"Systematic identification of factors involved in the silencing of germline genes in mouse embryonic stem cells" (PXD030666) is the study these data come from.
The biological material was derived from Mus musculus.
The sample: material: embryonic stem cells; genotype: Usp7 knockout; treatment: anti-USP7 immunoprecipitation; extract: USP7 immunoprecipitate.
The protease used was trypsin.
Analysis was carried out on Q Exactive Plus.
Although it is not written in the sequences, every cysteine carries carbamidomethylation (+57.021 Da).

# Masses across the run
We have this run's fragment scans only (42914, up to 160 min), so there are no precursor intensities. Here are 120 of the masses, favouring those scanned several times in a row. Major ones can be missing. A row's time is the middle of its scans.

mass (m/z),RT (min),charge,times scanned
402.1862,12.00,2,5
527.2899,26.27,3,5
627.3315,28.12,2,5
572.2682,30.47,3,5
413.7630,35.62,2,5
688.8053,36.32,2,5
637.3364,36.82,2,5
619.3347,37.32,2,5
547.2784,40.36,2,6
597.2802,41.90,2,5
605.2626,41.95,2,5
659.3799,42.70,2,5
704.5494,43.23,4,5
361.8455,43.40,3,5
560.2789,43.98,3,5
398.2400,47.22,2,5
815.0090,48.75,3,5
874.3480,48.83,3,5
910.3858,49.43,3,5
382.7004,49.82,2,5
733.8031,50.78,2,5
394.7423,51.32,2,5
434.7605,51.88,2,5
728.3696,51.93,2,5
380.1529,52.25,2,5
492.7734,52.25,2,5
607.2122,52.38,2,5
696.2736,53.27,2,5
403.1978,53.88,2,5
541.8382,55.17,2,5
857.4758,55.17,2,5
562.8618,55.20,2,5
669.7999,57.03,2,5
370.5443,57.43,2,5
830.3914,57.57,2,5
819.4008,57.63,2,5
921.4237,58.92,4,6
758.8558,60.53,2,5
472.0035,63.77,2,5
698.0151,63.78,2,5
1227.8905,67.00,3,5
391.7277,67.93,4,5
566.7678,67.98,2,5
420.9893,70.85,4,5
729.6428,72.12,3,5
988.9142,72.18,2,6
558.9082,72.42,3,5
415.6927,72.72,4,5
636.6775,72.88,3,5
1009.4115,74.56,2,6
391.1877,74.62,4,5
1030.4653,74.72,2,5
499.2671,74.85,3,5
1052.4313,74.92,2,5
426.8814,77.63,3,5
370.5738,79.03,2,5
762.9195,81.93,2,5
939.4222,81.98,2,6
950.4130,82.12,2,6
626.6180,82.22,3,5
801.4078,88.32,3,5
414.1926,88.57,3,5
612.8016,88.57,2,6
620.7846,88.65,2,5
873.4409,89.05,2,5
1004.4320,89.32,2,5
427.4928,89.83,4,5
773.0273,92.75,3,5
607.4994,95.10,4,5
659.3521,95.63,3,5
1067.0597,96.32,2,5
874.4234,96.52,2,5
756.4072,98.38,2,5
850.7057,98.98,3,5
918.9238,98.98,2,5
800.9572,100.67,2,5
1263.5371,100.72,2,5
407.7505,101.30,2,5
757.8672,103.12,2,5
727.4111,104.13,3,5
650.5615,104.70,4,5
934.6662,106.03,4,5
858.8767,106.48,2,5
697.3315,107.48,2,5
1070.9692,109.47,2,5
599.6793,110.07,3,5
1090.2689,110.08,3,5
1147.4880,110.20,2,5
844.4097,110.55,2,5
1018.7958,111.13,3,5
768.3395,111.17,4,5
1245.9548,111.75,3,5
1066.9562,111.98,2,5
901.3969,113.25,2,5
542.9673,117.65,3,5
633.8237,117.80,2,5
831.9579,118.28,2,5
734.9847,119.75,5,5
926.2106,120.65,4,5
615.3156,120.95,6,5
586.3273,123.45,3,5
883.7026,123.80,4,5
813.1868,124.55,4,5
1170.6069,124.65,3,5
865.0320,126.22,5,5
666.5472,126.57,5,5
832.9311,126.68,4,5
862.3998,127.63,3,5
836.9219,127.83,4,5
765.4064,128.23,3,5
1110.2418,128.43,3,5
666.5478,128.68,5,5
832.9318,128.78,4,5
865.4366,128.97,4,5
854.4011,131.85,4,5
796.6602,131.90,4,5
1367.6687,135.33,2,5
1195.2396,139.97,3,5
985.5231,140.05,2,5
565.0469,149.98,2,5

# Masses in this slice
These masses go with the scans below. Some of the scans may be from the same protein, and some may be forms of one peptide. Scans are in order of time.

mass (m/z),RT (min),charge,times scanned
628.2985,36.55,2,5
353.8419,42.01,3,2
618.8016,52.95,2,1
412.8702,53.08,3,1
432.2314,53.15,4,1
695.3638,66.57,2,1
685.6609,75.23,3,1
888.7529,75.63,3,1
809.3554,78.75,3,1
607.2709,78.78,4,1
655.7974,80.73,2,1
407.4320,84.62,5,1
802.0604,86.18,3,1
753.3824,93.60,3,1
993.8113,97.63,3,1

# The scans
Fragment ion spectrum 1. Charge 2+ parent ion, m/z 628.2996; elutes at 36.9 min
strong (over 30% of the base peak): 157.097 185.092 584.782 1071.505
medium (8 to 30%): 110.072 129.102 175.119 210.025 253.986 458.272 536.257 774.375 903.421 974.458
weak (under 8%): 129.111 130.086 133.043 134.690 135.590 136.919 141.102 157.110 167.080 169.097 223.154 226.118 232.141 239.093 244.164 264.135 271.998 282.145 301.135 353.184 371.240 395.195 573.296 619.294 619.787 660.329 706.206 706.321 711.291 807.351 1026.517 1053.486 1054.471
Call: SPPAENSDSPVR
Conf.: 0.99
Matched peaks: 141.102 is internal PA-CO | 157.097 is a2 | 157.110 is y1-H2O | 167.080 is b2-H2O | 169.097 is internal PA | 175.119 is y1 | 185.092 is b2 | 264.135 is b3-H2O | 282.145 is b3 | 353.184 is b4 | 371.240 is y3 | 395.195 is internal PPAE | 458.272 is y4 | 536.257 is y10++ | 573.296 is y5 | 584.782 is y11++ | 619.294 is p-H2O++ | 619.787 is p-NH3++ | 660.329 is y6 | 774.375 is y7 | 903.421 is y8 | 974.458 is y9 | 1053.486 is y10-H2O | 1054.471 is y10-NH3 | 1071.505 is y10

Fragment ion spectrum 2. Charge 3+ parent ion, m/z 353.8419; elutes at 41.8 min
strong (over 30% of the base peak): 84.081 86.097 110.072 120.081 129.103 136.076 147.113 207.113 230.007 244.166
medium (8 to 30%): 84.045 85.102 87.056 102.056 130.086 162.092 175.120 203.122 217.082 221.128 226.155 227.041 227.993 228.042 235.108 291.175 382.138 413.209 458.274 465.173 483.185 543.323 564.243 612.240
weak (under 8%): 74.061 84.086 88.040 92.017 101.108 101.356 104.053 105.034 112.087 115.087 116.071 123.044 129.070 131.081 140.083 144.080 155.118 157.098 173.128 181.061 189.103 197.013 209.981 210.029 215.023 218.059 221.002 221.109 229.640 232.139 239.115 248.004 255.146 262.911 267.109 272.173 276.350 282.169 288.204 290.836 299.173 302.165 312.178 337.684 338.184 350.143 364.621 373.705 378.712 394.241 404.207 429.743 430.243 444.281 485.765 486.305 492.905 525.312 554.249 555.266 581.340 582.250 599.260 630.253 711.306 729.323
Call: SFDEHTVPK
Conf.: 0.99
Matched peaks: 74.061 is y1++ | 84.045 is immonium E-H2O | 84.081 is immonium K-NH3 | 88.040 is immonium D | 101.108 is immonium K | 102.056 is immonium E | 110.072 is immonium H | 120.081 is immonium F | 129.103 is y1-H2O | 130.086 is y1-NH3 | 147.113 is y1 | 207.113 is a2 | 226.155 is y2-H2O | 235.108 is b2 | 244.166 is y2 | 282.169 is y5-H2O++ | 291.175 is y5++ | 338.184 is internal HTV | 350.143 is b6-H2O++ | 382.138 is internal DEH | 404.207 is y7-H2O++ | 413.209 is y7++ | 444.281 is y4 | 483.185 is internal DEHT | 581.340 is y5

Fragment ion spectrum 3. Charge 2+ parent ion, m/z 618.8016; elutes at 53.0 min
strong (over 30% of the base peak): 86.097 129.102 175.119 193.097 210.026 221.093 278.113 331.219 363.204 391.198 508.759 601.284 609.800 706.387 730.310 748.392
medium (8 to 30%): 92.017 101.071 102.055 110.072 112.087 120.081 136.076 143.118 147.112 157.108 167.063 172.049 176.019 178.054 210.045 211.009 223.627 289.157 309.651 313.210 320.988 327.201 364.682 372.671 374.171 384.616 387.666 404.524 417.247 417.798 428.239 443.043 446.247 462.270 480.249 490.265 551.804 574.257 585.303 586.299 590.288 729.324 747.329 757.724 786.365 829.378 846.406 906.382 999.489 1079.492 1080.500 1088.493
Call: GYGLVEGDDRR
Conf.: 0.99
Matched peaks: 86.097 is immonium L/I | 102.055 is immonium E | 112.087 is immonium R-NH3 | 136.076 is immonium Y | 157.108 is y1-H2O | 175.119 is y1 | 193.097 is a2 | 221.093 is b2 | 278.113 is b3 | 309.651 is y5++ | 313.210 is y2-H2O | 331.219 is y2 | 363.204 is a4 | 374.171 is y6++ | 391.198 is b4 | 428.239 is y3-H2O | 446.247 is y3 | 462.270 is a5 | 480.249 is y8++ | 490.265 is b5 | 508.759 is y9++ | 590.288 is y10++ | 609.800 is p-H2O++ | 729.324 is y6-H2O | 730.310 is y6-NH3 | 829.378 is y7-NH3 | 846.406 is y7 | 906.382 is b9 | 999.489 is y9-NH3

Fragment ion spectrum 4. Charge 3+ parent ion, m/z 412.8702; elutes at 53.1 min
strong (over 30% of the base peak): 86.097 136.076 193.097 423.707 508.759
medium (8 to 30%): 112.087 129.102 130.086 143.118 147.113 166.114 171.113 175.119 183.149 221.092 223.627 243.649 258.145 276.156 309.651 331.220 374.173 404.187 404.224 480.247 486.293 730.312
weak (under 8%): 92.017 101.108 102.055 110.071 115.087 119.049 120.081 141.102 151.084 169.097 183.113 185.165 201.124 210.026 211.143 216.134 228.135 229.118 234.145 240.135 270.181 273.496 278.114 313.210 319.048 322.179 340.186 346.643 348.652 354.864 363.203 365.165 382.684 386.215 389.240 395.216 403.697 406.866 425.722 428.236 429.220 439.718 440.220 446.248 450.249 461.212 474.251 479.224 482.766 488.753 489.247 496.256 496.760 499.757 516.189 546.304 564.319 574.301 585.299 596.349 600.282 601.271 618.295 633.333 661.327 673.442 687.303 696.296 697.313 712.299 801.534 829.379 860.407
The same neutral mass as scan 3, at another charge and at about the same time. Recurring here: that scan's b3, y1, y2, y3, y5++, y6++, y8++ and y9++.
Call: GYGLVEGDDRR
Conf.: 0.99
Matched peaks: 86.097 is immonium L/I | 102.055 is immonium E | 112.087 is immonium R-NH3 | 136.076 is immonium Y | 143.118 is internal GL-CO | 166.114 is y2++ | 171.113 is internal GL | 175.119 is y1 | 193.097 is a2 | 201.124 is internal VE-CO | 221.092 is b2 | 223.627 is y3++ | 229.118 is internal VE | 270.181 is internal GLV | 278.114 is b3 | 309.651 is y5++ | 313.210 is y2-H2O | 331.220 is y2 | 365.165 is y6-H2O++ | 374.173 is y6++ | 406.866 is p-H2O+++ | 423.707 is y7++ | 428.236 is y3-H2O | 429.220 is y3-NH3 | 446.248 is y3 | 480.247 is y8++ | 499.757 is y9-H2O++ | 508.759 is y9++ | 600.282 is y5-H2O | 601.271 is y5-NH3 | 618.295 is y5 | 730.312 is y6-NH3 | 829.379 is y7-NH3

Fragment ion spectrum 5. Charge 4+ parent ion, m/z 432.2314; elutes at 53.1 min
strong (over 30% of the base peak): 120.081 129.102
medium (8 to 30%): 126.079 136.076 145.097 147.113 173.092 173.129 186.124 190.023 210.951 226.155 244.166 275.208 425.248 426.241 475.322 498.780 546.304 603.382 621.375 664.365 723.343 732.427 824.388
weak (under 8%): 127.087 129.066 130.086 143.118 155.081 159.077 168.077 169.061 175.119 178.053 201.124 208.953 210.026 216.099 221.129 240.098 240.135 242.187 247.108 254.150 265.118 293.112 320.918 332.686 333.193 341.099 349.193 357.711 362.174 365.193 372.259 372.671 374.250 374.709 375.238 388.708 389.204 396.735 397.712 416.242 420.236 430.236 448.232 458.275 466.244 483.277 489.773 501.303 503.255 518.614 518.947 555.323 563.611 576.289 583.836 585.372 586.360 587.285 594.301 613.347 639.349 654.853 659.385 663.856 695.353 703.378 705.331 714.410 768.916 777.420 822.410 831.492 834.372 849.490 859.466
Call: ATGGLHTQEVEQSLKK
Conf.: 0.90
Matched peaks: 129.102 is y1-H2O | 130.086 is y1-NH3 | 145.097 is a2 | 147.113 is y1 | 155.081 is b2-H2O | 173.092 is b2 | 216.099 is internal TGG | 275.208 is y2 | 357.711 is y6-H2O++ | 365.193 is internal GGLH | 475.322 is y4 | 518.614 is y14+++ | 518.947 is y14+++ isotope | 585.372 is y5-H2O | 586.360 is y5-NH3 | 603.382 is y5 | 654.853 is y11-H2O++ | 663.856 is y11++ | 714.410 is y6-H2O | 732.427 is y6 | 777.420 is y14++ | 831.492 is y7

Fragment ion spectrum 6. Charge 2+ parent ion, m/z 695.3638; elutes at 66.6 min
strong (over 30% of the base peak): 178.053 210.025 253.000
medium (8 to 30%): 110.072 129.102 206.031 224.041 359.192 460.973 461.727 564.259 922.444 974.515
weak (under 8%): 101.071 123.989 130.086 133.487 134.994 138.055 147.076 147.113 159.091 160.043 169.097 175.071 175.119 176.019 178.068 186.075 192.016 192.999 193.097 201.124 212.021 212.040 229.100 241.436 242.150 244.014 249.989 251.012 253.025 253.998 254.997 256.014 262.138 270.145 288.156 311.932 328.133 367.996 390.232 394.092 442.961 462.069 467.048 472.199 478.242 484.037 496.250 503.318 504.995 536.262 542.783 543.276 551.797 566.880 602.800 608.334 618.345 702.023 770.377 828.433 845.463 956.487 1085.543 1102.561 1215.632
Call: SSLQENLDLKDK
Conf.: 0.99
Matched peaks: 101.071 is immonium Q | 129.102 is y1-H2O | 130.086 is y1-NH3 | 147.076 is a2 | 147.113 is y1 | 175.071 is b2 | 262.138 is y2 | 270.145 is b3-H2O | 288.156 is b3 | 390.232 is y3 | 503.318 is y4 | 542.783 is y9-H2O++ | 543.276 is y9-NH3++ | 551.797 is y9++ | 608.334 is y10++ | 618.345 is y5 | 828.433 is y7-NH3 | 845.463 is y7 | 956.487 is y8-H2O | 974.515 is y8 | 1085.543 is y9-NH3 | 1102.561 is y9

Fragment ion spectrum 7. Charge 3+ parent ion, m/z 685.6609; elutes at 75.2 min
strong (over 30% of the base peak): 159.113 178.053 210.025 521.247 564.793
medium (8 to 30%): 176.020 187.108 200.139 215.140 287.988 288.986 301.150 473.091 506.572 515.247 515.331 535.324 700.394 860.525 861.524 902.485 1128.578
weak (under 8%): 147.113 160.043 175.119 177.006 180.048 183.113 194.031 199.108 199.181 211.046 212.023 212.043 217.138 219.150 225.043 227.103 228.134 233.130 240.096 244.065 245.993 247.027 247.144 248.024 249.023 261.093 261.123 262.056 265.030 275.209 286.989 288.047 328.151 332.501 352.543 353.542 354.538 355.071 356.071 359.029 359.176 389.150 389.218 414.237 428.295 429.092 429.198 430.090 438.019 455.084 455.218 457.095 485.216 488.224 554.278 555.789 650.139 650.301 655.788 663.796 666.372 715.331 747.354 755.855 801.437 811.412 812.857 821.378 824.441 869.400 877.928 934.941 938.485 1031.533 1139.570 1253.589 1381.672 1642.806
Call: SVNLMEQNSNNSAMPYKK
Conf.: 0.99
Matched peaks: 147.113 is y1 | 159.113 is a2 | 187.108 is b2 | 275.209 is y2 | 301.150 is b3 | 414.237 is b4 | 535.324 is y4 | 666.372 is y5 | 747.354 is y13-NH3++ | 755.855 is y13++ | 812.857 is y14-NH3++ | 821.378 is y14++ | 824.441 is y7 | 869.400 is y15-NH3++ | 877.928 is y15++ | 934.941 is y16++ | 938.485 is y8 | 1139.570 is y10 | 1253.589 is y11 | 1381.672 is y12

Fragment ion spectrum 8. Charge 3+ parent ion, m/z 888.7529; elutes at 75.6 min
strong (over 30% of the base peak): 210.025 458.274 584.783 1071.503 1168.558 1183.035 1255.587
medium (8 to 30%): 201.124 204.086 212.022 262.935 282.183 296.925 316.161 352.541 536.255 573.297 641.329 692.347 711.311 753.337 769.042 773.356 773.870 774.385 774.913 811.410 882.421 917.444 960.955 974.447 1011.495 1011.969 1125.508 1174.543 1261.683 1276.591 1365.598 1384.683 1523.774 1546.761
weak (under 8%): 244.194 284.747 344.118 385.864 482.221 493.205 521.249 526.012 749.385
Against scan 1, the neutral mass is about 1408.65 Da heavier. The peaks in common include scan 1's y4, y5, y7, y9, y10, y10++ and y11++.
Call: LSVDNNTSATDYKSPPAENSDSPVR
Conf.: 0.99
Matched peaks: 201.124 is b2 | 282.183 is b3-H2O | 344.118 is internal DNN | 458.274 is y4 | 536.255 is y10++ | 573.297 is y5 | 584.783 is y11++ | 692.347 is y13++ | 773.870 is y14++ | 774.385 is y7 | 917.444 is y17++ | 960.955 is y18++ | 974.447 is y9 | 1071.503 is y10 | 1125.508 is y21++ | 1168.558 is y11 | 1183.035 is y22++ | 1255.587 is y12 | 1546.761 is y14

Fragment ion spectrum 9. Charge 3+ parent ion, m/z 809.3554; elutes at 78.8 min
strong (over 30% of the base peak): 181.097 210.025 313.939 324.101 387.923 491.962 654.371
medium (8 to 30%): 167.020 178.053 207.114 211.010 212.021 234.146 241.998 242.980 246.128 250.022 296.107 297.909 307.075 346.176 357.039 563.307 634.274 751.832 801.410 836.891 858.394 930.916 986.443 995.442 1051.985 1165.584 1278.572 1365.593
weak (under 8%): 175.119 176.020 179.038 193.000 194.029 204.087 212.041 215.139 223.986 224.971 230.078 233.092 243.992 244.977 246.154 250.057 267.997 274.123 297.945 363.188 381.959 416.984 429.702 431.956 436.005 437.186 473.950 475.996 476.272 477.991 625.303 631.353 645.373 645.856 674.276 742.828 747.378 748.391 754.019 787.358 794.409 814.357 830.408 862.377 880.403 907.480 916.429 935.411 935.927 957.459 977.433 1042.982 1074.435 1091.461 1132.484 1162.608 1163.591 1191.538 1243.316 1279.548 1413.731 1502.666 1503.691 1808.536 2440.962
Call: YCIETSGIHSSGSMDTHSLESK
Conf.: 0.99
Matched peaks: 234.146 is y2 | 296.107 is a2 | 324.101 is b2 | 363.188 is y3 | 437.186 is b3 | 476.272 is y4 | 563.307 is y5 | 742.828 is y14-H2O++ | 751.832 is y14++ | 801.410 is y7 | 836.891 is y16++ | 880.403 is y17++ | 916.429 is y8 | 930.916 is y18++ | 986.443 is y19-H2O++ | 995.442 is y19++ | 1042.982 is y20-H2O++ | 1051.985 is y20++ | 1191.538 is y11 | 1278.572 is y12 | 1365.593 is y13 | 1502.666 is y14

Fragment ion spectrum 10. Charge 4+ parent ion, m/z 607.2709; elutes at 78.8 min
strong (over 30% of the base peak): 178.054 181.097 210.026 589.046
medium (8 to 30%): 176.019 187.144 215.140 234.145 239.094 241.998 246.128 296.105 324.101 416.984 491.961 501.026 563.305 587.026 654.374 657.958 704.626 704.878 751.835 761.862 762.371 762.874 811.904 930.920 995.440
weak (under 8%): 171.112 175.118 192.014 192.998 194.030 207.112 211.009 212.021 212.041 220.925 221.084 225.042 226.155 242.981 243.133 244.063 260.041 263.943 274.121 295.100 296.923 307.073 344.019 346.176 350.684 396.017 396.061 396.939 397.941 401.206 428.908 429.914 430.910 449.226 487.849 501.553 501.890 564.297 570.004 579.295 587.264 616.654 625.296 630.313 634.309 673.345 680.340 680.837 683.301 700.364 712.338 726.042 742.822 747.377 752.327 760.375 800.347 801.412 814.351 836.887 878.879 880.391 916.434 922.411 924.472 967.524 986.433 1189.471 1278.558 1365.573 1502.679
The same neutral mass as scan 9, at another charge and at about the same time. The peaks in common include that scan's y12, y13, y14, y14++, y16++, y17++, y18++ and y19++.
Call: YCIETSGIHSSGSMDTHSLESK
Conf.: 0.99
Matched peaks: 234.145 is y2 | 296.105 is a2 | 324.101 is b2 | 350.684 is y6++ | 401.206 is y7++ | 501.553 is y14+++ | 501.890 is y14+++ isotope | 563.305 is y5 | 587.264 is y17+++ | 683.301 is y13++ | 700.364 is y6 | 742.822 is y14-H2O++ | 751.835 is y14++ | 801.412 is y7 | 836.887 is y16++ | 880.391 is y17++ | 916.434 is y8 | 922.411 is y18-NH3++ | 930.920 is y18++ | 986.433 is y19-H2O++ | 995.440 is y19++ | 1278.558 is y12 | 1365.573 is y13 | 1502.679 is y14

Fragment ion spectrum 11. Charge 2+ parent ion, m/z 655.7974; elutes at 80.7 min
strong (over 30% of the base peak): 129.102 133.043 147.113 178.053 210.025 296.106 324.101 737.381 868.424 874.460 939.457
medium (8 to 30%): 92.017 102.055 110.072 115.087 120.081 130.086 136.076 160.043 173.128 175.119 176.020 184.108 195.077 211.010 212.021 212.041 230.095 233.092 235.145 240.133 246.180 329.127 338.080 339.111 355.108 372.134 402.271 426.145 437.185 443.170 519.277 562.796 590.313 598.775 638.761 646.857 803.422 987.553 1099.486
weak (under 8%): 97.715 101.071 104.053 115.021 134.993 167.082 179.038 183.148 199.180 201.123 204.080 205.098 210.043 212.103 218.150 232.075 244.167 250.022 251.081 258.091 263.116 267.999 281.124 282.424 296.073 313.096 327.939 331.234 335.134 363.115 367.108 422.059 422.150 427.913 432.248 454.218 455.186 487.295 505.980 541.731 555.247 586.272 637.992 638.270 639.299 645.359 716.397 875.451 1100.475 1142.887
Call: NPCAMFASGEVK
Conf.: 0.99
Matched peaks: 102.055 is immonium E | 104.053 is immonium M | 120.081 is immonium F | 129.102 is y1-H2O | 130.086 is y1-NH3 | 133.043 is immonium C(cam) | 147.113 is y1 | 184.108 is a2 | 195.077 is b2-NH3 | 212.103 is b2 | 246.180 is y2 | 329.127 is internal PCA | 355.108 is b3-NH3 | 363.115 is internal CAM | 372.134 is b3 | 426.145 is b4-NH3 | 432.248 is y4 | 443.170 is b4 | 519.277 is y5 | 541.731 is y10-NH3++ | 590.313 is y6 | 598.775 is y11++ | 737.381 is y7 | 868.424 is y8 | 939.457 is y9 | 1099.486 is y10
Likely co-fragmented peptide: CYIASAGADALAK (2+), giving 218.150 is y2 | 324.101 is b2 | 331.234 is y3 | 402.271 is y4 | 437.185 is b3 | 645.359 is y7 | 716.397 is y8 | 803.422 is y9 | 874.460 is y10

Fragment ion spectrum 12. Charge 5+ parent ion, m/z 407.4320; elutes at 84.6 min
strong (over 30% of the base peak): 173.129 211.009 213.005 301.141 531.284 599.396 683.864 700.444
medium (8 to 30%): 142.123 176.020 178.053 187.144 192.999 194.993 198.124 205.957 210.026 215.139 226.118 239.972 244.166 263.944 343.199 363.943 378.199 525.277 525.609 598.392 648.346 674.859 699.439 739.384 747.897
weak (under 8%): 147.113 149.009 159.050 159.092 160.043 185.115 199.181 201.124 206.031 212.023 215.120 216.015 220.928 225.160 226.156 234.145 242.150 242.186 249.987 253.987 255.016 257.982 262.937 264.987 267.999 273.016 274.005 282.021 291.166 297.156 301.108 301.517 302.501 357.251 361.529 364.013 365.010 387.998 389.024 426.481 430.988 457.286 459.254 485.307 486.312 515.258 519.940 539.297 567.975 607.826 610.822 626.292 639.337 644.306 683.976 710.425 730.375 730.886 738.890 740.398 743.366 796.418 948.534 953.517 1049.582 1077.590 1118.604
Call: SILKPQAWRPLVEHSGSK
Conf.: 0.99
Matched peaks: 147.113 is y1 | 159.092 is immonium W | 173.129 is a2 | 201.124 is b2 | 234.145 is y2 | 291.166 is y3 | 297.156 is internal PQA | 378.199 is y4 | 515.258 is y5 | 531.284 is y14+++ | 626.292 is y6-H2O | 639.337 is y11-H2O++ | 644.306 is y6 | 648.346 is y11++ | 674.859 is y12-H2O++ | 683.864 is y12++ | 738.890 is y13-H2O++ | 739.384 is y13-NH3++ | 743.366 is y7 | 747.897 is y13++ | 796.418 is y14++

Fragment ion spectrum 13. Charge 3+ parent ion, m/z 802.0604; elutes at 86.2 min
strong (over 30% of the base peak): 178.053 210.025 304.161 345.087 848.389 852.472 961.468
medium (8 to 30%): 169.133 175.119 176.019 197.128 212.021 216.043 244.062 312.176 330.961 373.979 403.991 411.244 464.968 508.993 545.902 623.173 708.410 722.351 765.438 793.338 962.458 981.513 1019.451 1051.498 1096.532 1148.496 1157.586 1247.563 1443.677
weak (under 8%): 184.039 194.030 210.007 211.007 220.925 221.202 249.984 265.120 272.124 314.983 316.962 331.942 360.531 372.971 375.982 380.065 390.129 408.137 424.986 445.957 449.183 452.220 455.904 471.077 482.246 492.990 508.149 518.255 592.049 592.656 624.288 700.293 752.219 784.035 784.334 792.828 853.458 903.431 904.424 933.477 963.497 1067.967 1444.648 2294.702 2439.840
Call: ARYPSGSEIPVVEDEEKVDER
Conf.: 0.90
Matched peaks: 175.119 is y1 | 304.161 is y2 | 518.255 is y4 | 624.288 is y10++ | 722.351 is y12++ | 848.389 is b8 | 904.424 is y7 | 933.477 is a9 | 961.468 is b9 | 1019.451 is y8 | 1148.496 is y9 | 1157.586 is b11 | 1247.563 is y10 | 1443.677 is y12

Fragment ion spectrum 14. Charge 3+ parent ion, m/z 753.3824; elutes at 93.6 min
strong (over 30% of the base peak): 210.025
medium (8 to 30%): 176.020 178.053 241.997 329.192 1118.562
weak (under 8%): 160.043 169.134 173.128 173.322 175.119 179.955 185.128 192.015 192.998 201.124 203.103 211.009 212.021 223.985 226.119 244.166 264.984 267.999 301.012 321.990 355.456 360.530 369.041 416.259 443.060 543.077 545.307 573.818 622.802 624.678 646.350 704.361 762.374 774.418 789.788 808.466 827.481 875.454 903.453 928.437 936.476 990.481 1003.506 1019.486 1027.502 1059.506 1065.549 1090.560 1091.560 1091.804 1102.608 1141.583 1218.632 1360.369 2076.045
Call: KFSLKEFGETTSEQTEVAAR
Conf.: 0.90
Matched peaks: 175.119 is y1 | 416.259 is y4 | 545.307 is y5 | 646.350 is y6 | 774.418 is y7 | 903.453 is y8 | 990.481 is y9

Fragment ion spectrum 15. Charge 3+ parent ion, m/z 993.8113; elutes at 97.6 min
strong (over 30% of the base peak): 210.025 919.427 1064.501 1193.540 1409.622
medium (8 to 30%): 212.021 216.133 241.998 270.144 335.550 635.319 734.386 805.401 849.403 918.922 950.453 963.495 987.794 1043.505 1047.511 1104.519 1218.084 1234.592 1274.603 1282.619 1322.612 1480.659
Call: SSLQENLDLKDKQASEENTDVETVMR
Conf.: 0.90
Matched peaks: 270.144 is b3-H2O | 635.319 is y5 | 734.386 is y6 | 849.403 is y7 | 950.453 is y8 | 987.794 is p-H2O+++ | 1064.501 is y9 | 1104.519 is y19++ | 1193.540 is y10 | 1218.084 is y21++ | 1282.619 is y22++ | 1322.612 is y11 | 1409.622 is y12 | 1480.659 is y13

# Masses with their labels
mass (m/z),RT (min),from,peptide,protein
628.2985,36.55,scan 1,SPPAENSDSPVR,Svil
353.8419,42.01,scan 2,SFDEHTVPK,Svil
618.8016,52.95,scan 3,GYGLVEGDDRR,Svil
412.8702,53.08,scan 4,GYGLVEGDDRR,Svil
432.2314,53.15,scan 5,ATGGLHTQEVEQSLKK,Svil
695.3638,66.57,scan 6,SSLQENLDLKDK,Svil
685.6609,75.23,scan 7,SVNLMEQNSNNSAMPYKK,Svil
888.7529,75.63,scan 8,LSVDNNTSATDYKSPPAENSDSPVR,Svil
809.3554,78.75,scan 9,YCIETSGIHSSGSMDTHSLESK,Svil
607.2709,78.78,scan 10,YCIETSGIHSSGSMDTHSLESK,Svil
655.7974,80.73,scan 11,NPCAMFASGEVK,Svil
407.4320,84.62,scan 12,SILKPQAWRPLVEHSGSK,Svil
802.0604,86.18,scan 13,ARYPSGSEIPVVEDEEKVDER,a variant or close relative of Svil
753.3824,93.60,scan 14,KFSLKEFGETTSEQTEVAAR,Svil
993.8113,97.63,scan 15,SSLQENLDLKDKQASEENTDVETVMR,Svil

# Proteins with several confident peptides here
- Scans 1, 2, 3, 4, 5, 6, 7, 8, 9, 10, 11, 12, 13, 14 and 15: 13 peptides of Supervillin (Svil, Q8K4L3) or of its close relatives.